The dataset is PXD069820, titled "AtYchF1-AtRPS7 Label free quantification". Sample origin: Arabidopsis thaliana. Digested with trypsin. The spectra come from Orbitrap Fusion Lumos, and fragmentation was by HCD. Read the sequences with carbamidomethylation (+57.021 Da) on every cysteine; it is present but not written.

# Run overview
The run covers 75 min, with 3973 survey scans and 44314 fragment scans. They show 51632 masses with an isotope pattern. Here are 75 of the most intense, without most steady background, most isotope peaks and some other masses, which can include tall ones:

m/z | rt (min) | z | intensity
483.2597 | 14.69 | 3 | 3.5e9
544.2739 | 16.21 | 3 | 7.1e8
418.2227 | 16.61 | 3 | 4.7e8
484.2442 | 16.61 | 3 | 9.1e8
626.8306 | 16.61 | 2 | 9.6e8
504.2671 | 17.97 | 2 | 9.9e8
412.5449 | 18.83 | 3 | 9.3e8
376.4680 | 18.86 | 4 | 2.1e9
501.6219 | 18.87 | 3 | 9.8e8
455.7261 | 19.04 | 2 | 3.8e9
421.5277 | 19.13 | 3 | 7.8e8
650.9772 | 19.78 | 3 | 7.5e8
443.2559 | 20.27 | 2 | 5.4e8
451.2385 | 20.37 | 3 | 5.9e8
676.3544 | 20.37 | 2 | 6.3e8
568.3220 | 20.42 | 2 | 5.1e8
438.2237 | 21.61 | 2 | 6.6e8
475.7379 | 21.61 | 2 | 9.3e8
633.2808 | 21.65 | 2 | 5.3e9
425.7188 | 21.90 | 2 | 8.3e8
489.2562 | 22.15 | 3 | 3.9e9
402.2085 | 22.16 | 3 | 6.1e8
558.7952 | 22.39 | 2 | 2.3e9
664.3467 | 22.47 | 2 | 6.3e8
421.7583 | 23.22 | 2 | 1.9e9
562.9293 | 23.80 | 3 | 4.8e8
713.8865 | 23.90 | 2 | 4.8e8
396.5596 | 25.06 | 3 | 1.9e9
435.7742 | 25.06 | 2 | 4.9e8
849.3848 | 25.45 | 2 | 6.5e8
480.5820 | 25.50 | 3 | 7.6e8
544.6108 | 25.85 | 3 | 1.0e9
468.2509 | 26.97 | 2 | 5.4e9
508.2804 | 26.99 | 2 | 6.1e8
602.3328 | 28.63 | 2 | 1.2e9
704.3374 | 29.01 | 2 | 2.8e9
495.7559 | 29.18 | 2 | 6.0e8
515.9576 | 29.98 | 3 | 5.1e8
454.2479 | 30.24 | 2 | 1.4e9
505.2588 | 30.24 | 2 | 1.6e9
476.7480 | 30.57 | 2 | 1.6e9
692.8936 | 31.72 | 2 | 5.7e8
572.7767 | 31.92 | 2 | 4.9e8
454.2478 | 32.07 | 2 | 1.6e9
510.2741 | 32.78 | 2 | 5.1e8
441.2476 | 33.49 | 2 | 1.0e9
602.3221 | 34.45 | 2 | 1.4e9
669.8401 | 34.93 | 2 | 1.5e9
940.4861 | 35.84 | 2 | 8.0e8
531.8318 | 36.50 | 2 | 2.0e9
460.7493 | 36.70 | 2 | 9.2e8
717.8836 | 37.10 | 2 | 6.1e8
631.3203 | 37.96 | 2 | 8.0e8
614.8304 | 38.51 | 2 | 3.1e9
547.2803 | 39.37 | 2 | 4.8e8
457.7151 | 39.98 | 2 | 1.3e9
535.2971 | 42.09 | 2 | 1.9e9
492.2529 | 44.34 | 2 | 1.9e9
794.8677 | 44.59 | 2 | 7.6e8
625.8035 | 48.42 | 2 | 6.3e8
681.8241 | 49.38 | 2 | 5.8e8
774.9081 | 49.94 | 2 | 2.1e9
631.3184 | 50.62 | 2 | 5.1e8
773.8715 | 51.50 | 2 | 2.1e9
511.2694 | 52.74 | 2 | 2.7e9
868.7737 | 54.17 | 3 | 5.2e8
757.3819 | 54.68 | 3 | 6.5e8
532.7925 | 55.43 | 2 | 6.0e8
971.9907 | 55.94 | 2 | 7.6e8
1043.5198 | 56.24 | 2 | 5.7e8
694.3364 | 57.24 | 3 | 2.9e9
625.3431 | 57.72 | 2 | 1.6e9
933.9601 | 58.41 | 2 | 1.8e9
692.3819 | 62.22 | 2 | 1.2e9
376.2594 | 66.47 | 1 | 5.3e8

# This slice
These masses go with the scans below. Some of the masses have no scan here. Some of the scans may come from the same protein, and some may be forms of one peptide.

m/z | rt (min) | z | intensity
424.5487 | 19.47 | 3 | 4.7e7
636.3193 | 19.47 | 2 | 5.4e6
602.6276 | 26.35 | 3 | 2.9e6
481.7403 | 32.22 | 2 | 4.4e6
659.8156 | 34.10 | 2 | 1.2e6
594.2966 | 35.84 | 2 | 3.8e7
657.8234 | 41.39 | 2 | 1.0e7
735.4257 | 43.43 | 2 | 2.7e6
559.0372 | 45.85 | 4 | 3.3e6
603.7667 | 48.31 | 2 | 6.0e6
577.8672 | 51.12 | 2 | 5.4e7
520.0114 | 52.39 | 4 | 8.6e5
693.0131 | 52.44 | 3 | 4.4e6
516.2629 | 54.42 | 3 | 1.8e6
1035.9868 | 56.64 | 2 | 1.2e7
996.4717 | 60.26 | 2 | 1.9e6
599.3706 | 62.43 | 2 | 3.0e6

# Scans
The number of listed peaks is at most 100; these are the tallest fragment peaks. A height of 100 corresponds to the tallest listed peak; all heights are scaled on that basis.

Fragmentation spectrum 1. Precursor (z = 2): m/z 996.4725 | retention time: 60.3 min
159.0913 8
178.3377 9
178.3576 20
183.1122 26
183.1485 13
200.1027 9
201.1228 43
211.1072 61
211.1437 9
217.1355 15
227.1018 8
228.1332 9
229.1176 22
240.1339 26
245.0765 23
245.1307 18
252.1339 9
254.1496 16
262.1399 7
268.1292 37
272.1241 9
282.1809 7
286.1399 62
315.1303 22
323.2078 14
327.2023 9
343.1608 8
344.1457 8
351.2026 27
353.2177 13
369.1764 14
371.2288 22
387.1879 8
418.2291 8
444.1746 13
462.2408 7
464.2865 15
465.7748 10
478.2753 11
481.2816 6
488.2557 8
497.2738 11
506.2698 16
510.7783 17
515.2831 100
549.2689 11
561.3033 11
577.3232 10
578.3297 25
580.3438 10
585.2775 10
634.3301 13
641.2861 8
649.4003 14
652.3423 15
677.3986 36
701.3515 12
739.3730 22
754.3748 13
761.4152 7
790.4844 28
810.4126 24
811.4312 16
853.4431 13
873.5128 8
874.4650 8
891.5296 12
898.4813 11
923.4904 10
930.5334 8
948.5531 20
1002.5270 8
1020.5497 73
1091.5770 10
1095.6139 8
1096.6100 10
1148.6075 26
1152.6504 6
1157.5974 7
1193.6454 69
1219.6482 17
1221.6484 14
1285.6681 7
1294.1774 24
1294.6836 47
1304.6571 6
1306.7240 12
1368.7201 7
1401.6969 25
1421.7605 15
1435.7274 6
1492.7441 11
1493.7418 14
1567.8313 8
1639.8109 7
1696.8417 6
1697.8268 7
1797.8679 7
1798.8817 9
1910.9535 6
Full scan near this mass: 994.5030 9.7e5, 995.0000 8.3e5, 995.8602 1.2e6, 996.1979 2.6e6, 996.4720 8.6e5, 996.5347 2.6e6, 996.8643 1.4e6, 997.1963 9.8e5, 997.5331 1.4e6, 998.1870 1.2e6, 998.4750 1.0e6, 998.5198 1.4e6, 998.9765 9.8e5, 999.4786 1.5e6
Sequence: (+43.01)-GVDEFPFCVHLVSWEK [low]
From: Large ribosomal subunit protein uL16z (RPL10A, Q93VT9) (or a close relative), if the peptide is right
Fragment assignments:
- immonium W, 159.09
- b2, 200.10
- b3, 315.13
- b4, 444.17
- y3, 462.24
- y4, 549.27
- y11(2+), 701.35
- y6, 761.42
- y7, 898.48
- y9, 1157.60
- y10, 1304.66
- y11, 1401.70

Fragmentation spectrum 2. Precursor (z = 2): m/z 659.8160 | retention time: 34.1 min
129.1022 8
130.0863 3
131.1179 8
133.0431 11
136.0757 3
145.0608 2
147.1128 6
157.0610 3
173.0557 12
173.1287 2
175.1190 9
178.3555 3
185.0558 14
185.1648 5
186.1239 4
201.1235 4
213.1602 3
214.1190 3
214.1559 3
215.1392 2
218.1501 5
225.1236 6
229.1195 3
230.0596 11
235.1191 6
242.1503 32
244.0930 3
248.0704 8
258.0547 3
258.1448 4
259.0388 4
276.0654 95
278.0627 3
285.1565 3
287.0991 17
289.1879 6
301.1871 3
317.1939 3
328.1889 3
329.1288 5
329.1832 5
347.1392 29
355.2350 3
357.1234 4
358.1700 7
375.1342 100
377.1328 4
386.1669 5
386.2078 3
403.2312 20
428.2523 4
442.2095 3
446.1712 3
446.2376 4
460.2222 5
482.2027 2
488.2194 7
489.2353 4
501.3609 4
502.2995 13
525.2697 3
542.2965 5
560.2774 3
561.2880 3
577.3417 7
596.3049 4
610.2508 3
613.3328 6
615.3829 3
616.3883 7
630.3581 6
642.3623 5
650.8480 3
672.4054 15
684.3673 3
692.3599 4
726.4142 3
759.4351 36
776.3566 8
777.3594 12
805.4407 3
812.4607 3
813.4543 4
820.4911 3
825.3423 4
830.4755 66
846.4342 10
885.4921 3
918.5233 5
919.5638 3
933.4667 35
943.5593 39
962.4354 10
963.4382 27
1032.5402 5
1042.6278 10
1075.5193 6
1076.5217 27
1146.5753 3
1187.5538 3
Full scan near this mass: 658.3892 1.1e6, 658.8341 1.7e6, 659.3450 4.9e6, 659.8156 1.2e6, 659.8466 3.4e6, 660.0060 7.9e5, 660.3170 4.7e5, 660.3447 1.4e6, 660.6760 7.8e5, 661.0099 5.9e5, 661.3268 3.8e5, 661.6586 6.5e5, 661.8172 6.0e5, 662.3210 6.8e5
Sequence: (+43.01)-ENVSSEALEAAR [low]
From: Large ribosomal subunit protein uL16z (RPL10A, Q93VT9) (or a close relative), if the peptide is right
Fragment assignments:
- a1, 145.06
- b1, 173.06
- y1, 175.12
- b2, 287.10
- y3, 317.19
- a3, 358.17
- b3, 386.17
- y4, 446.24
- y5-NH3, 542.30
- y6-NH3, 613.33
- y6, 630.36
- y8, 846.43
- y9, 933.47
- y10, 1032.54
- y11, 1146.58

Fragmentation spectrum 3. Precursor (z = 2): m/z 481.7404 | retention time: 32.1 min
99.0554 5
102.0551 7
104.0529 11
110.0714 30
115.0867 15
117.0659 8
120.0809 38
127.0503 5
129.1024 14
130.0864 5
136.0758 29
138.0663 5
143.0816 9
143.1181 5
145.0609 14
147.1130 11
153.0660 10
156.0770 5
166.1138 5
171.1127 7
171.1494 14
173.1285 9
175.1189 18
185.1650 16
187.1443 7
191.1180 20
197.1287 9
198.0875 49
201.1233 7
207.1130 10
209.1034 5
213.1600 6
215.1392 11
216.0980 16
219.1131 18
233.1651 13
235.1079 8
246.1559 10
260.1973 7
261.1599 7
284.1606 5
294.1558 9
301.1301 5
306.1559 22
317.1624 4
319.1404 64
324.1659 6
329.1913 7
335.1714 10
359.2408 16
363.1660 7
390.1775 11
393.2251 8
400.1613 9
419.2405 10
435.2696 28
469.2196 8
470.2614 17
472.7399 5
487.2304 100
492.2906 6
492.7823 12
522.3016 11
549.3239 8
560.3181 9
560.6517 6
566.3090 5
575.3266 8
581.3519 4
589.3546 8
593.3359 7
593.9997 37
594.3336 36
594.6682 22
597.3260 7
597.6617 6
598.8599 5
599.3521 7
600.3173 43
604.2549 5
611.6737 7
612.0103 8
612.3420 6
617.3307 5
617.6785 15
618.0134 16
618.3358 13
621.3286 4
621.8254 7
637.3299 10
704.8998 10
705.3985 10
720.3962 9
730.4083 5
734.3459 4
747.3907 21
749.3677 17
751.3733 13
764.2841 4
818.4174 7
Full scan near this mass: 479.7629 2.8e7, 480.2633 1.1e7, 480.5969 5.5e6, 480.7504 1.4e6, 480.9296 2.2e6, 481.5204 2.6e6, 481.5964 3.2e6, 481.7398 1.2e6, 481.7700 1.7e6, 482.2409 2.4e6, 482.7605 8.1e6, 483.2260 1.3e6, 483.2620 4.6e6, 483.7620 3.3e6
Sequence: GSAFLPAHY [very high]
From: Large ribosomal subunit protein uL16z (RPL10A, Q93VT9)
Fragment assignments:
- immonium H, 110.07
- a2, 117.07
- immonium F, 120.08
- b2-H2O, 127.05
- immonium Y, 136.08
- b2, 145.06
- b3-H2O, 198.09
- b3, 216.10
- y2-H2O, 301.13
- internal PAH, 306.16
- y2, 319.14
- a4, 335.17
- b4, 363.17
- y3, 390.18
- internal LPAH, 419.24
- y4-H2O, 469.22
- p-H2O(2+), 472.74
- y4, 487.23
- y5, 600.32
- y7, 818.42

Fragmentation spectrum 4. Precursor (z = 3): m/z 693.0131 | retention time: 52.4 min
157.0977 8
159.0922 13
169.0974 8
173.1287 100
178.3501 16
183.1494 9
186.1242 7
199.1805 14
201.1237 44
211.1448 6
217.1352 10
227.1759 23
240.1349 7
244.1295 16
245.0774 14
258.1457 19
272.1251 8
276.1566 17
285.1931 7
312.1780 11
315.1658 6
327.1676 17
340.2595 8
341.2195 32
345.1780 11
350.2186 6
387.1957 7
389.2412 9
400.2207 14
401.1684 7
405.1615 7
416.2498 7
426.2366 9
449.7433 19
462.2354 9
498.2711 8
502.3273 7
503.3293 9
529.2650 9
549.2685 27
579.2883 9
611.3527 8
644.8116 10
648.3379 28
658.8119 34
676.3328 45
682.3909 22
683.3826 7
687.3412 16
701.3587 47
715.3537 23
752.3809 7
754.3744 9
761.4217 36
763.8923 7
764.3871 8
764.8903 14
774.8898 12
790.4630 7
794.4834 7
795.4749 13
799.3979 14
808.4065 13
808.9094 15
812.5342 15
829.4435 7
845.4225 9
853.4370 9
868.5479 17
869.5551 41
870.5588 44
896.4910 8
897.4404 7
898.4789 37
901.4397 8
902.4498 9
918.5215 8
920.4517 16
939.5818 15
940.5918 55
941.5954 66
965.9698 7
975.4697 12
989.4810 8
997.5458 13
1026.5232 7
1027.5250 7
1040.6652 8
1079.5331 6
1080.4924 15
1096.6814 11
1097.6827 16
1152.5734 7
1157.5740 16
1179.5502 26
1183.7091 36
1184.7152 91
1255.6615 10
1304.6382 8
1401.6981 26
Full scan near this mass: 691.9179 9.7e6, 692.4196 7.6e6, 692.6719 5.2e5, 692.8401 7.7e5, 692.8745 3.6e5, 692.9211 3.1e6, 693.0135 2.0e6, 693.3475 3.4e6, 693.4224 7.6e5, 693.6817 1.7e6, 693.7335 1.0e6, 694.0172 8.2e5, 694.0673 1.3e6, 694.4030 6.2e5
Sequence: KGVDEFPFCVHLVSWEK [very high]
From: Large ribosomal subunit protein uL16z (RPL10A, Q93VT9) (or a close relative)
Fragment assignments:
- immonium W, 159.09
- b2-NH3, 169.10
- b2, 186.12
- y2-H2O, 258.15
- internal GVD, 272.13
- y2, 276.16
- b3, 285.19
- internal VHL, 350.22
- b7(2+), 387.20
- b4, 400.22
- internal GVDE, 401.17
- internal PFC, 405.16
- y7(2+), 449.74
- y3, 462.24
- b5, 529.27
- y4, 549.27
- y9(2+), 579.29
- y5, 648.34
- b11(2+), 658.81
- b6, 676.33
- p-NH3(3+), 687.34
- y11(2+), 701.36
- b12(2+), 715.35
- internal PFCVHL, 754.37
- y6, 761.42
- b13(2+), 764.89
- y12(2+), 774.89
- b14-H2O(2+), 799.40
- b14(2+), 808.41
- b14(2+) isotope, 808.91
- y7, 898.48
- b15(2+), 901.44
- b8-H2O, 902.45
- b8, 920.45
- b16(2+), 965.97
- y8, 997.55
- b9, 1080.49
- y9, 1157.57
- b10, 1179.55
- y10, 1304.64
- y11, 1401.70
Probably mixed in: TVSGVAGPLVILEK, charge 2, m/z 691.92; its peaks: b2 201.12, b4 345.18, y3 389.24, y4 502.33, y8 868.55

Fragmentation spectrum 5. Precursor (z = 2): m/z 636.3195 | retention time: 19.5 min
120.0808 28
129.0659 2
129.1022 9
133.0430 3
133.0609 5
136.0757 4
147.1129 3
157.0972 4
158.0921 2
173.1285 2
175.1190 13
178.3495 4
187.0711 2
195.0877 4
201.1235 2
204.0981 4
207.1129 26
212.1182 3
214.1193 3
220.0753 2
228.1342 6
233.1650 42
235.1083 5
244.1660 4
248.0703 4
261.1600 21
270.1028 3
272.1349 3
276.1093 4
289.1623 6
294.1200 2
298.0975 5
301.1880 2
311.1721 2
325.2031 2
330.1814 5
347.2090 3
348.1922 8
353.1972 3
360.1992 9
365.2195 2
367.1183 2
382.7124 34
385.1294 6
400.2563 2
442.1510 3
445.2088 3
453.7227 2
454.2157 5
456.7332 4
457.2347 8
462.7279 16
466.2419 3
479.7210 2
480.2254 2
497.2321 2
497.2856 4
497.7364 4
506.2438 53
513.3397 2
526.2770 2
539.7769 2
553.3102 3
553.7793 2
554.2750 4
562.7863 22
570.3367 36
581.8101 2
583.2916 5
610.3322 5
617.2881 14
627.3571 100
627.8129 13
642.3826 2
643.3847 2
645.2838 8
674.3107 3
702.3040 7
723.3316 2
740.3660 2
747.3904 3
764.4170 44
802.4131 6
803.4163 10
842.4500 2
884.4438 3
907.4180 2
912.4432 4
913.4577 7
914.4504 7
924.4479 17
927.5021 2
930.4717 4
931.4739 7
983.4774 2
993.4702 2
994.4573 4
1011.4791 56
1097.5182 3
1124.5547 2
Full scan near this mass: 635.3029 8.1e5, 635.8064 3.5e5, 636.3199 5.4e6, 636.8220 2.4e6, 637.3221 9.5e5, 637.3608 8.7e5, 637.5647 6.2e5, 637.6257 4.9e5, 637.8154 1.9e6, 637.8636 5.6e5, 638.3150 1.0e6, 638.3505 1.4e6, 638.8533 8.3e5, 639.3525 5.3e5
Sequence: FLSCHGPLANR [very high]
From: Large ribosomal subunit protein uL16z (RPL10A, Q93VT9) (or a close relative)
Fragment assignments:
- immonium F, 120.08
- immonium C(cam), 133.04
- y1-NH3, 158.09
- internal LS-CO, 173.13
- y1, 175.12
- internal HG, 195.09
- internal LS, 201.12
- internal SC-CO, 220.08
- a2, 233.17
- internal SC, 248.07
- b2, 261.16
- internal CH-CO, 270.10
- y2-NH3, 272.13
- y2, 289.16
- internal CH, 298.10
- b3-H2O, 330.18
- b3, 348.19
- y3, 360.20
- internal SCH-H2O, 367.12
- y7(2+), 382.71
- internal SCH, 385.13
- internal SCHG, 442.15
- y8-NH3(2+), 454.22
- y8(2+), 462.73
- y9(2+), 506.24
- y5-NH3, 553.31
- y10-H2O(2+), 553.78
- y10-NH3(2+), 554.28
- y10(2+), 562.79
- y5, 570.34
- y6-NH3, 610.33
- a5, 617.29
- y6, 627.36
- p-NH3(2+), 627.81
- b5, 645.28
- a6, 674.31
- b6, 702.30
- y7-NH3, 747.39
- y7, 764.42
- a8, 884.44
- y8-NH3, 907.42
- b8, 912.44
- y8, 924.45
- b9, 983.48
- y9-H2O, 993.47
- y9-NH3, 994.46
- y9, 1011.48
- b10, 1097.52
- y10, 1124.55

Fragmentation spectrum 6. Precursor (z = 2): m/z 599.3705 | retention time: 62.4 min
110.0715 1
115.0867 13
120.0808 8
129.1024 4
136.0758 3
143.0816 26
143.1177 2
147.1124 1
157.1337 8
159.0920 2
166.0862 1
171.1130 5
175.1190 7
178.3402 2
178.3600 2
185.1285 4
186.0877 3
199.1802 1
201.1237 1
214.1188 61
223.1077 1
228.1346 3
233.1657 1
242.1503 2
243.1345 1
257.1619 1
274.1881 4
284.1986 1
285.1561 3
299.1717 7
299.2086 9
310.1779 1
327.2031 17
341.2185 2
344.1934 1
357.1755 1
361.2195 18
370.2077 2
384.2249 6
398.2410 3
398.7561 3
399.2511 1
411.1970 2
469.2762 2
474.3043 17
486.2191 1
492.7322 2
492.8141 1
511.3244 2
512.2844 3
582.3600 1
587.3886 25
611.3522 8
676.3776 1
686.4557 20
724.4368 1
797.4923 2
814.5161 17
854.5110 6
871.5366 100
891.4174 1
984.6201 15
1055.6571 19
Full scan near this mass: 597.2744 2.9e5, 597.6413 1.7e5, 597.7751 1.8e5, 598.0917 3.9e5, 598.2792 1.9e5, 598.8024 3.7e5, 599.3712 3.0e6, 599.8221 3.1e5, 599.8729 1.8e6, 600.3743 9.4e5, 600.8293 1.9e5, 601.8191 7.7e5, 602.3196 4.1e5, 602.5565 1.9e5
Sequence: (+43.01)-VAIGQVLLSVR [high]
From: Large ribosomal subunit protein uL16z (RPL10A, Q93VT9) (or a close relative)
Fragment assignments:
- a1, 115.09
- b1, 143.08
- internal IG-CO, 143.12
- internal AI-CO, 157.13
- internal IG, 171.11
- y1, 175.12
- internal AI, 185.13
- internal GQ, 186.09
- internal LS, 201.12
- b2, 214.12
- internal QV, 228.13
- internal AIG, 242.15
- y2-NH3, 257.16
- y2, 274.19
- internal GQV, 285.16
- internal IGQ, 299.17
- a3, 299.21
- b3, 327.20
- internal QVL, 341.22
- y3-NH3, 344.19
- y3, 361.22
- internal AIGQ, 370.21
- b4, 384.22
- internal IGQV, 398.24
- y7-H2O(2+), 398.76
- y7-NH3(2+), 399.25
- y4, 474.30
- y9(2+), 492.81
- b5, 512.28
- y5, 587.39
- b6, 611.35
- y6, 686.46
- b7, 724.44
- y7-NH3, 797.49
- y7, 814.52
- y8-NH3, 854.51
- y8, 871.54
- y9, 984.62
- y10, 1055.66

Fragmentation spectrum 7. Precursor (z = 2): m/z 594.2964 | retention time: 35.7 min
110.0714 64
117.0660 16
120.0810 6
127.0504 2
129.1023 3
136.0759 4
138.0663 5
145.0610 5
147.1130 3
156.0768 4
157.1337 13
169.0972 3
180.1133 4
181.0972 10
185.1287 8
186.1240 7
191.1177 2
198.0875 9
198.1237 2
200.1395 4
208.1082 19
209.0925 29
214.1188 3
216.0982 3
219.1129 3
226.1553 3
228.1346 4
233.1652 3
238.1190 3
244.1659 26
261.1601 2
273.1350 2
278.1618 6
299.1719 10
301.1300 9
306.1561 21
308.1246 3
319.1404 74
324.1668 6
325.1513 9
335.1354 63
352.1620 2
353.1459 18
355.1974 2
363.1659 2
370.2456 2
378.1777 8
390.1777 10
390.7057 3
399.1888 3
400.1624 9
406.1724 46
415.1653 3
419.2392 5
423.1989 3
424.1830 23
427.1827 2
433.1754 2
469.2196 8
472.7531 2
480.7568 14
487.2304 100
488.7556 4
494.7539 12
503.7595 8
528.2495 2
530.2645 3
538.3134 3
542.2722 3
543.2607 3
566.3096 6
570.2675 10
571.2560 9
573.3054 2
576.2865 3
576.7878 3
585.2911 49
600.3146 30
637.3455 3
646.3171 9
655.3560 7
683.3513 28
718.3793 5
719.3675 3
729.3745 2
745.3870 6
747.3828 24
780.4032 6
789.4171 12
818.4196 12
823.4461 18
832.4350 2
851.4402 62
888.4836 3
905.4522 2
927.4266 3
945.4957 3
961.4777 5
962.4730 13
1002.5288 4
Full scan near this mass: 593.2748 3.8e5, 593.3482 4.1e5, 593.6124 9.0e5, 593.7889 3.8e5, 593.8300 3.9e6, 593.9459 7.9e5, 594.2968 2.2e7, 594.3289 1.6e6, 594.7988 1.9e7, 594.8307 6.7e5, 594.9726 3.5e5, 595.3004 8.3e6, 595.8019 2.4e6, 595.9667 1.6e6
Compared with scan 3, this peptide measures about 225.11 Da heavier. Shared peaks include that scan's y2, y3, y4, y5 and y7.
Sequence: QPGSAFLPAHY [very high]
From: Large ribosomal subunit protein uL16z (RPL10A, Q93VT9)
Fragment assignments:
- immonium H, 110.07
- internal GS-CO, 117.07
- immonium F, 120.08
- internal GS-H2O, 127.05
- immonium Y, 136.08
- internal GS, 145.06
- internal PA, 169.10
- internal AF-CO, 191.12
- internal GSA-H2O, 198.09
- a2, 198.12
- b2-H2O, 208.11
- b2-NH3, 209.09
- internal GSA, 216.10
- internal AF, 219.11
- internal FL-CO, 233.17
- internal FL, 261.16
- y2-H2O, 301.13
- internal PAH, 306.16
- y2, 319.14
- b4-H2O, 352.16
- b4-NH3, 353.15
- internal GSAF, 363.17
- y3, 390.18
- internal LPAH, 419.24
- b5-H2O, 423.20
- b5-NH3, 424.18
- y4-H2O, 469.22
- y4, 487.23
- b10-H2O(2+), 494.75
- b10(2+), 503.76
- y10(2+), 530.26
- b6-H2O, 570.27
- b6-NH3, 571.26
- internal PGSAFL, 573.31
- p-H2O(2+), 585.29
- y5, 600.31
- b7-H2O, 683.35
- y6, 747.38
- b8-H2O, 780.40
- y7, 818.42
- b9-H2O, 851.44
- y8, 905.45
- y9, 962.47

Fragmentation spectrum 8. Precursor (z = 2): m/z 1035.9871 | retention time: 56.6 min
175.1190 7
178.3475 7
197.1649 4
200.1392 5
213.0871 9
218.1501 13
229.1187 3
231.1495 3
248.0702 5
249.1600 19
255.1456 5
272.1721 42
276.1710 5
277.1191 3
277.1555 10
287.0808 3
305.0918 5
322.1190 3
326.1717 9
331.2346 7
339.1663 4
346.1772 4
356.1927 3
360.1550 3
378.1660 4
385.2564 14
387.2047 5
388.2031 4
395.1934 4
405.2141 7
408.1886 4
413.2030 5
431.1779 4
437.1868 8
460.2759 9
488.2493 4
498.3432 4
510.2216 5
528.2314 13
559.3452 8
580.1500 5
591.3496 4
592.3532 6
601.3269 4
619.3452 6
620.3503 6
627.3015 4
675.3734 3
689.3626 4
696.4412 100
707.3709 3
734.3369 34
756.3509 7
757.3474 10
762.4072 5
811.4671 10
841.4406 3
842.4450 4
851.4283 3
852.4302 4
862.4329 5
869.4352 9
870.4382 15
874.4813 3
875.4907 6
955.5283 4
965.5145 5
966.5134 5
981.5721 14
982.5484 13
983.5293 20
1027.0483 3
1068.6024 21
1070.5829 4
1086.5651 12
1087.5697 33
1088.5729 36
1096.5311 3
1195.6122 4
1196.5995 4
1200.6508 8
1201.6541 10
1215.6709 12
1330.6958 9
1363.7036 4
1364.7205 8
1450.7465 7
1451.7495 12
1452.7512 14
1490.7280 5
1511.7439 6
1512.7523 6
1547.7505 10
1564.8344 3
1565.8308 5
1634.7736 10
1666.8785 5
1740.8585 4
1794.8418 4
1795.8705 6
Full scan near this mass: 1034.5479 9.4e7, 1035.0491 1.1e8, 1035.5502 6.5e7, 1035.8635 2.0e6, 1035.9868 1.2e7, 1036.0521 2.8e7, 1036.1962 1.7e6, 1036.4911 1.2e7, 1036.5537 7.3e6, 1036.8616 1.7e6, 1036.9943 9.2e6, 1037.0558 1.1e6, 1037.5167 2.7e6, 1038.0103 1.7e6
Sequence: YLCSGCDFSGLDPTLIPR [very high]
From: Peptidase A1 domain-containing protein (AXX17_At3g46910, A0A178VK55)
Fragment assignments:
- y1, 175.12
- a2, 249.16
- y2-NH3, 255.15
- y2, 272.17
- b2, 277.16
- internal CSG-H2O, 287.08
- internal CSG, 305.09
- internal LDP, 326.17
- y3, 385.26
- b3, 437.19
- y4, 498.34
- y6, 696.44
- y7, 811.47
- y9, 981.57
- y10, 1068.60
- y11, 1215.67
- y12, 1330.70
- y13, 1490.73
- y14, 1547.75
- y15, 1634.77
Probably mixed in: KFETLSYLPDLSDVELAK, charge 2, m/z 1034.55; its peaks: y2 218.15, b2 276.17, y3 331.23, b3 405.21, y4 460.28, y5 559.35, b5 619.35, b7 869.44, y10 1086.57

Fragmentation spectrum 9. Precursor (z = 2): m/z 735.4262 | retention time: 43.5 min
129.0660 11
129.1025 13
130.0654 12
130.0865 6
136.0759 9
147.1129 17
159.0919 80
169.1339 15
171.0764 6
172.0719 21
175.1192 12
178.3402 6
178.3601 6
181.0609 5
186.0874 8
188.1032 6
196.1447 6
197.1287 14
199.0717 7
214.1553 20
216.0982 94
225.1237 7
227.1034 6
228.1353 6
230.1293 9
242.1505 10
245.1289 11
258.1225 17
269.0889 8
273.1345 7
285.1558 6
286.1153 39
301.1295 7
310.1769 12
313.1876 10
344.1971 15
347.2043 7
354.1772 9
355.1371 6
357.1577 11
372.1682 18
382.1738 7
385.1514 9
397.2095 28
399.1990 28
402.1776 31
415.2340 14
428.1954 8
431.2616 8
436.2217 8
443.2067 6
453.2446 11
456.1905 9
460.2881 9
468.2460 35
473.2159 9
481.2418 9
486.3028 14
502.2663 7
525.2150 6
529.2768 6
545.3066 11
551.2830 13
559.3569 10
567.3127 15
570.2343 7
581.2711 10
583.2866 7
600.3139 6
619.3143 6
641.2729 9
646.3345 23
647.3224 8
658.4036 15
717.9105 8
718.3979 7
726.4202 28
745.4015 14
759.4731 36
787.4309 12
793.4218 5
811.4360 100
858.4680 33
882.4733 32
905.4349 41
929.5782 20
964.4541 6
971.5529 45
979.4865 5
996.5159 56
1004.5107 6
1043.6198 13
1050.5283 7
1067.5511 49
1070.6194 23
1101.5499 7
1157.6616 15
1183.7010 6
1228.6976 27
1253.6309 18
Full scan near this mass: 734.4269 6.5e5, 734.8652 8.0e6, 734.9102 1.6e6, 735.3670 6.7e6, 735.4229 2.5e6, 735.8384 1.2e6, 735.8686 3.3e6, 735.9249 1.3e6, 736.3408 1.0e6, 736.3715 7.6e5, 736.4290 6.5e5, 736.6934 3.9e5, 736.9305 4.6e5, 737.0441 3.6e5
Sequence: QLANNGITVVLTAR [high]
From: T1N6.22 protein (T1N6.22, Q9LQ75)
Fragment assignments:
- y1, 175.12
- a2, 214.16
- b2-NH3, 225.12
- b2, 242.15
- b3, 313.19
- y3, 347.20
- y4, 460.29
- y5, 559.36
- b6-NH3, 581.27
- p-H2O(2+), 726.42
- y7, 759.47
- y9, 929.58
- y10, 1043.62
- y11, 1157.66
- y12, 1228.70
Probably mixed in: TNWANAPFVASYK, charge 2, m/z 734.87; its peaks: y1 147.11, b2 216.10, y2 310.18, y3 397.21, b3 402.18, y4 468.25, b4 473.22, y5 567.31, y7 811.44, y8 882.47, y9 996.52, y10 1067.55, y11 1253.63

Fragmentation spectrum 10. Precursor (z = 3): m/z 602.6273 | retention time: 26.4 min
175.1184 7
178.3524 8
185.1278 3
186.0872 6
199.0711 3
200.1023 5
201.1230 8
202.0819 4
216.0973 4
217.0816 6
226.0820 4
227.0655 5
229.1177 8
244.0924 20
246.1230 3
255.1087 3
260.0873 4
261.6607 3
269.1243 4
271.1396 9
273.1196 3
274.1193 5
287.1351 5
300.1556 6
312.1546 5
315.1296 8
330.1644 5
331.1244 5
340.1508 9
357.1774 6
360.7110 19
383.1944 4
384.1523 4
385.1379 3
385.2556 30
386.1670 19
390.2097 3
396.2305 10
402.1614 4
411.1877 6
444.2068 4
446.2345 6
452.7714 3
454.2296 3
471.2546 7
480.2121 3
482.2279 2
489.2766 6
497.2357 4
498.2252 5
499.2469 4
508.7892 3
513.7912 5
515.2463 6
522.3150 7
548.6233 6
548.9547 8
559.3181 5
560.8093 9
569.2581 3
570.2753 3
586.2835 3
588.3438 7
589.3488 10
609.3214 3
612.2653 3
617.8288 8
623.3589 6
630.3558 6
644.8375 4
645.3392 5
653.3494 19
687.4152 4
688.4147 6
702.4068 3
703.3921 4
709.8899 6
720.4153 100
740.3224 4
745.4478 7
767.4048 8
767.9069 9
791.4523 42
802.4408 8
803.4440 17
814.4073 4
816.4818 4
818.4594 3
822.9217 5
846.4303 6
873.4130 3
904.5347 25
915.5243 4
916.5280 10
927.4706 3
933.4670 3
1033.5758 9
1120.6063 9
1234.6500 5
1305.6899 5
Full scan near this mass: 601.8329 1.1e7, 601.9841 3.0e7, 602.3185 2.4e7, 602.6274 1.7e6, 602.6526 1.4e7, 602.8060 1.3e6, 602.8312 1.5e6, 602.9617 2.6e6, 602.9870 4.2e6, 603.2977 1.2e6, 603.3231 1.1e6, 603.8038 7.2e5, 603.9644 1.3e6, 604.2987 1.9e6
Sequence: SWEKENVSSEALEAAR [moderate]
From: Large ribosomal subunit protein uL16z (RPL10A, Q93VT9) (or a close relative), if the peptide is right
Fragment assignments:
- y1, 175.12
- a2, 246.12
- b2, 274.12
- y4, 446.23
- y5, 559.32
- y6, 630.36
- y8, 846.43
- b7, 873.41
- y9, 933.47

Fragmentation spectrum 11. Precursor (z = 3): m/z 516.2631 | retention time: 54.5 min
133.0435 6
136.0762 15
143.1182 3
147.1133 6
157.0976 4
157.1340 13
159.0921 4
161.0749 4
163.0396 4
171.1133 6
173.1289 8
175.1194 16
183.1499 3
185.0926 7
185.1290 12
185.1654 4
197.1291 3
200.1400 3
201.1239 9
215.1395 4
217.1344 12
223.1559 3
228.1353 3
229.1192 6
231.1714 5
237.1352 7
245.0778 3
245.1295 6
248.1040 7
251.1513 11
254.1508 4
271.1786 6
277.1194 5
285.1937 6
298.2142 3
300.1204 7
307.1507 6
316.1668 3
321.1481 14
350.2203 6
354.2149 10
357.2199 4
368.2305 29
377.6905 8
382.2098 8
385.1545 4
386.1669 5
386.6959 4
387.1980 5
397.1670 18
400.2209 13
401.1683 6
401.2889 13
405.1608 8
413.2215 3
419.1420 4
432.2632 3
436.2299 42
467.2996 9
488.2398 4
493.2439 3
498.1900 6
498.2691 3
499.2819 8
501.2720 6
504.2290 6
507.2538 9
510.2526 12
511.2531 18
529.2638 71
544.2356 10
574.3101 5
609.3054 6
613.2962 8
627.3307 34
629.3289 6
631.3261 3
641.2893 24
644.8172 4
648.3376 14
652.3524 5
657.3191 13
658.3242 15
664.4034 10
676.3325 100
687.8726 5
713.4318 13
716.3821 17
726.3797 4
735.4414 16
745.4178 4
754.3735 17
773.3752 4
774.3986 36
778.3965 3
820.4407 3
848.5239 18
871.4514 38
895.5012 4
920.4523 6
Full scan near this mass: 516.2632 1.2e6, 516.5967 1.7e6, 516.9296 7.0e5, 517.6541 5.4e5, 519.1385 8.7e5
Against scan 4, the neutral mass is about 530.25 Da lighter. The peaks in common include that scan's b3, b4, b5, b6, b7(2+) and b8. Moved by the same mass: scan 4's y6 to 231.17 (y2 here), y7 to 368.23 (y3 here), y8 to 467.30 (y4 here), y9 to 627.33 (y5 here), y10 to 774.40 (y6 here).
Sequence: KGVDEFPFCVHLV [very high]
From: Large ribosomal subunit protein uL16z (RPL10A, Q93VT9) (or a close relative)
Fragment assignments:
- immonium C(cam), 133.04
- internal GV, 157.10
- internal FP-CO, 217.13
- internal HL-CO, 223.16
- y2, 231.17
- internal VH, 237.14
- internal DE, 245.08
- internal FP, 245.13
- internal HL, 251.15
- internal EF, 277.12
- b3, 285.19
- y3-H2O, 350.22
- y3, 368.23
- b4-H2O, 382.21
- b7(2+), 387.20
- internal CVH, 397.17
- b4, 400.22
- internal GVDE, 401.17
- internal PFC, 405.16
- y7(2+), 436.23
- y4, 467.30
- a5, 501.27
- internal PFCV, 504.23
- internal CVHL, 510.25
- b5-H2O, 511.25
- b5, 529.26
- internal FCVH, 544.24
- y5, 627.33
- internal PFCVH, 641.29
- a6, 648.34
- b6-H2O, 658.32
- b6, 676.33
- internal PFCVHL, 754.37
- y6, 774.40
- y7, 871.45
- b8, 920.45

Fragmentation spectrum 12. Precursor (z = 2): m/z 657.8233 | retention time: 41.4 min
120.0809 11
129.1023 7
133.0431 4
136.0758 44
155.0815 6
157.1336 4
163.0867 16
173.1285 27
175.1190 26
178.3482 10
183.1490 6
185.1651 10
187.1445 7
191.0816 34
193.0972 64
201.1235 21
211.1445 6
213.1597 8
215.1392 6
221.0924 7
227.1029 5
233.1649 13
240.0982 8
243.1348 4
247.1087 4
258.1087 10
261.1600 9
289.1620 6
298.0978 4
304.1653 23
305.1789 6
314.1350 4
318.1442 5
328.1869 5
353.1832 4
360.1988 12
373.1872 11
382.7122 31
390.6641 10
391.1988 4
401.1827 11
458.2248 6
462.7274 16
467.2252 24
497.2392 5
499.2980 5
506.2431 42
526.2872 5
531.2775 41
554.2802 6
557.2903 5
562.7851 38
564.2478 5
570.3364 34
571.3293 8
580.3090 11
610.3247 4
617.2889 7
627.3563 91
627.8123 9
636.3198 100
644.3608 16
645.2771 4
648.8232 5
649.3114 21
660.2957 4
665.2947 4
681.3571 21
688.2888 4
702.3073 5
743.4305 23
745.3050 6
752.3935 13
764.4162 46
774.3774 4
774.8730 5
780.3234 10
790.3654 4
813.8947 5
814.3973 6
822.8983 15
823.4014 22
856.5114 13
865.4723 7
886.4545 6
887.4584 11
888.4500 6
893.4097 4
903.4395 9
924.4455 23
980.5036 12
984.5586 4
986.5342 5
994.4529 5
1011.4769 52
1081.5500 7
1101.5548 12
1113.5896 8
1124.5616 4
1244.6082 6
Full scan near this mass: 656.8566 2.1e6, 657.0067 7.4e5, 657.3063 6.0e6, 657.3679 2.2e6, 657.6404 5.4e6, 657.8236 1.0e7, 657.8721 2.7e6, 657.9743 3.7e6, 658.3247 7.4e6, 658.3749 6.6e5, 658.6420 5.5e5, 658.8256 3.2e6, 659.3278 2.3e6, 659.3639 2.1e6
Relative to scan 5, the neutral mass is about 43.01 Da heavier. Recurring here: that scan's y7, y7(2+), y8, y8(2+), y9, y9(2+), y10 and y10(2+). Moved by the same mass: that scan's b2 to 304.17, b3 to 391.20, b5 to 688.29, b6 to 745.31.
Sequence: (+43.01)-FLSCHGPLANR [high]
From: Large ribosomal subunit protein uL16z (RPL10A, Q93VT9) (or a close relative)
Fragment assignments:
- immonium F, 120.08
- immonium C(cam), 133.04
- internal GP, 155.08
- a1, 163.09
- internal LS-CO, 173.13
- y1, 175.12
- internal PL-CO, 183.15
- b1, 191.08
- internal LS, 201.12
- internal PL, 211.14
- y2, 289.16
- internal CH, 298.10
- b2, 304.17
- y3, 360.20
- b3-H2O, 373.19
- y7(2+), 382.71
- b3, 391.20
- y8(2+), 462.73
- y9-H2O(2+), 497.24
- y9(2+), 506.24
- y10(2+), 562.79
- y5, 570.34
- y6-NH3, 610.32
- y6, 627.36
- p-H2O(2+), 648.82
- p-NH3(2+), 649.31
- a5, 660.30
- b5, 688.29
- b6, 745.31
- y7, 764.42
- y8, 924.45
- y9-NH3, 994.45
- y9, 1011.48
- y10, 1124.56

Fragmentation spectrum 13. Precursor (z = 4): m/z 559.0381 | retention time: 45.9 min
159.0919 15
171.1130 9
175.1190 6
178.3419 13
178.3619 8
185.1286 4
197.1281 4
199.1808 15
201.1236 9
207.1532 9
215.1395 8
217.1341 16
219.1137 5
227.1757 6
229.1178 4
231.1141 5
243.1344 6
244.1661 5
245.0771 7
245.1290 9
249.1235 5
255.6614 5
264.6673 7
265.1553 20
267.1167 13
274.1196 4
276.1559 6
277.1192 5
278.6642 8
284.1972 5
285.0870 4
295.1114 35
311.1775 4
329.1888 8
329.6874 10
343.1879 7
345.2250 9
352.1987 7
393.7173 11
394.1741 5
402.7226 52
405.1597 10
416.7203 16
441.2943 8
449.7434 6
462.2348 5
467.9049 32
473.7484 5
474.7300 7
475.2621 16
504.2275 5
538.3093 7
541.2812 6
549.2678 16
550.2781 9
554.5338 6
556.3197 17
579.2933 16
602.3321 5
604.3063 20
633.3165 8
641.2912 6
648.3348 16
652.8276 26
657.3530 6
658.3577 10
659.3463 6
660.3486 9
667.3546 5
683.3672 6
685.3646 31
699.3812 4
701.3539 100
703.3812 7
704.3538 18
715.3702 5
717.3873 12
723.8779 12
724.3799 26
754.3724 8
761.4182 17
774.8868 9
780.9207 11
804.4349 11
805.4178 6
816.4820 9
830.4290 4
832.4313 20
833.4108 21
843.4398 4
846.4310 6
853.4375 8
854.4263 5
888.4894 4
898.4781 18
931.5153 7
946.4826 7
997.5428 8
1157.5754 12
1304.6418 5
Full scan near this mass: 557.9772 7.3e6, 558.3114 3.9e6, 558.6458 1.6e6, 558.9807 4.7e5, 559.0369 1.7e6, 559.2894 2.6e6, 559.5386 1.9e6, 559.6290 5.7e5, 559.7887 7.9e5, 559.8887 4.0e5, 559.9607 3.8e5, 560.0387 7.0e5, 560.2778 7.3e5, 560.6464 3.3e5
Compared with scan 4, the neutral mass is about 156.11 Da heavier. Shared peaks include scan 4's y7, y7(2+), y8, y9, y9(2+), y10, y11(2+) and y12(2+). Moved by the same mass: that scan's b3 to 441.29 (b4 here), b4 to 556.32 (b5 here), b5 to 685.36 (b6 here), b6 to 832.43 (b7 here).
Sequence: RKGVDEFPFCVHLVSWEK [very high]
From: Large ribosomal subunit protein uL16z (RPL10A, Q93VT9) (or a close relative)
Fragment assignments:
- immonium W, 159.09
- y2, 276.16
- b5(2+), 278.66
- b6(2+), 343.19
- internal PFC, 405.16
- b7(2+), 416.72
- b4, 441.29
- y7(2+), 449.74
- y3, 462.23
- y11(3+), 467.90
- internal PFCV, 504.23
- b5-H2O, 538.31
- y4, 549.27
- p-H2O(4+), 554.53
- b5, 556.32
- y9(2+), 579.29
- internal PFCVH, 641.29
- y5, 648.33
- y10(2+), 652.83
- b6-H2O, 667.35
- b6, 685.36
- y11(2+), 701.35
- internal PFCVHL, 754.37
- y6, 761.42
- y12(2+), 774.89
- a7, 804.43
- b7, 832.43
- y7, 898.48
- y8, 997.54
- y9, 1157.58
- y10, 1304.64

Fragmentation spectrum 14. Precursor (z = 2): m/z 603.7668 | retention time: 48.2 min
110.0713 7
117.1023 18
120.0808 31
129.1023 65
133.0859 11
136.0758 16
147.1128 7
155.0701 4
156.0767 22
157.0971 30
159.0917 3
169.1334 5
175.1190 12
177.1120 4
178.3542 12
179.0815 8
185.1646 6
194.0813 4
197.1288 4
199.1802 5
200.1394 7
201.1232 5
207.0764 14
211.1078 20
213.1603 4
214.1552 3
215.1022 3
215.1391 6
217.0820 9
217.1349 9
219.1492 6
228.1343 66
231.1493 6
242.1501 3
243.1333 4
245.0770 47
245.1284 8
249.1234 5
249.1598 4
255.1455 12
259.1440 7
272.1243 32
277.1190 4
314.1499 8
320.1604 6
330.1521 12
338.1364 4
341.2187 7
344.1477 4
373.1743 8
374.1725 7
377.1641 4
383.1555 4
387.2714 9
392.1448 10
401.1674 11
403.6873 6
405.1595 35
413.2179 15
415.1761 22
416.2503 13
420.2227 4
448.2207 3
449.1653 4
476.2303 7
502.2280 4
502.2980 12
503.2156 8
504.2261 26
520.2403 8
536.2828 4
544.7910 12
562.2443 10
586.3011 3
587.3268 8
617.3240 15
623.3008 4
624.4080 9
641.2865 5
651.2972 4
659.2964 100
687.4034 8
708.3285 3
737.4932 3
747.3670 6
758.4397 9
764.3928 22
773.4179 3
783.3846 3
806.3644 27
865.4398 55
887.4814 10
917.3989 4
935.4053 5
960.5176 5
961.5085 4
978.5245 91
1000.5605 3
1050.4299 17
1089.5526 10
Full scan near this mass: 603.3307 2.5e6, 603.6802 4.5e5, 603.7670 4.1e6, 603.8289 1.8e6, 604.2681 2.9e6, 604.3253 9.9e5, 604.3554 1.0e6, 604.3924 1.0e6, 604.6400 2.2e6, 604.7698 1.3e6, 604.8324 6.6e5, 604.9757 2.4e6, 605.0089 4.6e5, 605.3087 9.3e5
Sequence: GVDEFPFCVH [very high]
From: Large ribosomal subunit protein uL16z (RPL10A, Q93VT9) (or a close relative)
Fragment assignments:
- immonium H, 110.07
- immonium F, 120.08
- a2, 129.10
- y1, 156.08
- b2, 157.10
- y2, 255.15
- b3, 272.12
- y5(2+), 330.15
- internal VDE, 344.15
- a4, 373.17
- internal EFP, 374.17
- b4-H2O, 383.16
- internal DEF, 392.14
- b4, 401.17
- y6(2+), 403.69
- internal PFC, 405.16
- y3, 415.18
- internal PFCV, 504.23
- y4, 562.24
- y5, 659.30
- y6, 806.36
- y7-H2O, 917.40
- y7, 935.41
- y8, 1050.43

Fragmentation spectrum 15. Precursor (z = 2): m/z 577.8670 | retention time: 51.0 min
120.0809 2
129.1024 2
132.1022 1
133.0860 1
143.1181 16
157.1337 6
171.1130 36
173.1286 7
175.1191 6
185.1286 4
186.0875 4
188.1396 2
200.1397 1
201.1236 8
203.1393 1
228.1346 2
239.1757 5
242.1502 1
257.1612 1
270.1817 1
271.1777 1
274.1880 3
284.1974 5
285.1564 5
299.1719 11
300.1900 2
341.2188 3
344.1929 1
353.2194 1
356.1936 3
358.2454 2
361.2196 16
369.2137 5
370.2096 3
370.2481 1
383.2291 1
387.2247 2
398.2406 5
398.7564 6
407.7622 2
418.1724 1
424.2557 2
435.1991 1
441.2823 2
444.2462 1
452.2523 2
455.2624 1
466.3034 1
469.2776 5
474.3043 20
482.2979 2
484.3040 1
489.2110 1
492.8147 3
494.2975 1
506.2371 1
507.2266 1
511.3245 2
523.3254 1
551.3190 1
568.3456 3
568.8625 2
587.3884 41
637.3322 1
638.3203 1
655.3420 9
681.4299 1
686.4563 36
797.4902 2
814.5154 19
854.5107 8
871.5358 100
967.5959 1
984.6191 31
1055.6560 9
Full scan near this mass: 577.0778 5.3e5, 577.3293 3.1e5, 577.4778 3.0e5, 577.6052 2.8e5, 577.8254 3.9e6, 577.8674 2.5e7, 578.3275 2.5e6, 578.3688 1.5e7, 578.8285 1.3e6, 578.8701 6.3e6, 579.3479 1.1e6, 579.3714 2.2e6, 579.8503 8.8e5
Compared with scan 6, the neutral mass is about 43.01 Da lighter. Recurring here: that scan's y4, y5, y6, y7, y8, y9, y9(2+) and y10. Shifted by that mass: scan 6's b2 to 171.11, b3 to 284.20, b4 to 341.22, b5 to 469.28, b6 to 568.35.
Sequence: VAIGQVLLSVR [very high]
From: Large ribosomal subunit protein uL16z (RPL10A, Q93VT9) (or a close relative)
Fragment assignments:
- a2, 143.12
- internal AI-CO, 157.13
- b2, 171.11
- internal LS-CO, 173.13
- y1, 175.12
- internal AI, 185.13
- internal GQ, 186.09
- internal QV-CO, 200.14
- internal LS, 201.12
- internal QV, 228.13
- internal AIG, 242.15
- y2-NH3, 257.16
- y2, 274.19
- b3, 284.20
- internal GQV, 285.16
- internal IGQ, 299.17
- internal LSV, 300.19
- b4, 341.22
- y3-NH3, 344.19
- y3, 361.22
- internal AIGQ, 370.21
- internal IGQV, 398.24
- y7-H2O(2+), 398.76
- y7(2+), 407.76
- a5, 441.28
- b5-NH3, 452.25
- b5, 469.28
- y4, 474.30
- y9-NH3(2+), 484.30
- y9(2+), 492.81
- b6-NH3, 551.32
- b6, 568.35
- p-H2O(2+), 568.86
- y5, 587.39
- b7, 681.43
- y6, 686.46
- y7-NH3, 797.49
- y7, 814.52
- y8-NH3, 854.51
- y8, 871.54
- y9-NH3, 967.60
- y9, 984.62
- y10, 1055.66

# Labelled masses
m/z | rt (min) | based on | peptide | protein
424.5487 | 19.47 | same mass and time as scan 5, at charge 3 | FLSCHGPLANR | RPL10A (or a close relative)
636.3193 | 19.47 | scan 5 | FLSCHGPLANR | RPL10A (or a close relative)
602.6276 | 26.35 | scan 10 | SWEKENVSSEALEAAR (uncertain) | RPL10A (or a close relative), if the peptide is right
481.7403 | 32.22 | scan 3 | GSAFLPAHY | RPL10A
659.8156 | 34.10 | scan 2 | (+43.01)-ENVSSEALEAAR (only a guess) | RPL10A (or a close relative), if the peptide is right
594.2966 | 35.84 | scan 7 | QPGSAFLPAHY | RPL10A
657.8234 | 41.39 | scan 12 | (+43.01)-FLSCHGPLANR | RPL10A (or a close relative)
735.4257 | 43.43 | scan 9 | QLANNGITVVLTAR | T1N6.22
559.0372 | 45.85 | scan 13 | RKGVDEFPFCVHLVSWEK | RPL10A (or a close relative)
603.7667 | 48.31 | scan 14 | GVDEFPFCVH | RPL10A (or a close relative)
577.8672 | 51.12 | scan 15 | VAIGQVLLSVR | RPL10A (or a close relative)
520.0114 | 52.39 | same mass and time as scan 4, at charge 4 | KGVDEFPFCVHLVSWEK | RPL10A (or a close relative)
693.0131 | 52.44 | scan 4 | KGVDEFPFCVHLVSWEK | RPL10A (or a close relative)
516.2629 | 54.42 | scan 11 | KGVDEFPFCVHLV | RPL10A (or a close relative)
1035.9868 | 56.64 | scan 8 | YLCSGCDFSGLDPTLIPR | Peptidase A1 domain-containing protein (A0A178VK55)
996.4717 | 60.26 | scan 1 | (+43.01)-GVDEFPFCVHLVSWEK (only a guess) | RPL10A (or a close relative), if the peptide is right
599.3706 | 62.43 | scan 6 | (+43.01)-VAIGQVLLSVR | RPL10A (or a close relative)

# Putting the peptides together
- Scans 3, 4, 5, 6, 7, 11, 12, 13, 14 and 15: 8 peptides of Large ribosomal subunit protein uL16z (RPL10A, Q93VT9). These scans cover residues 40-57, 129-139 and 199-220 of its 220 residues. 6 of the peptides could also come from a close relative. Scans 1, 2 and 10 may belong here too.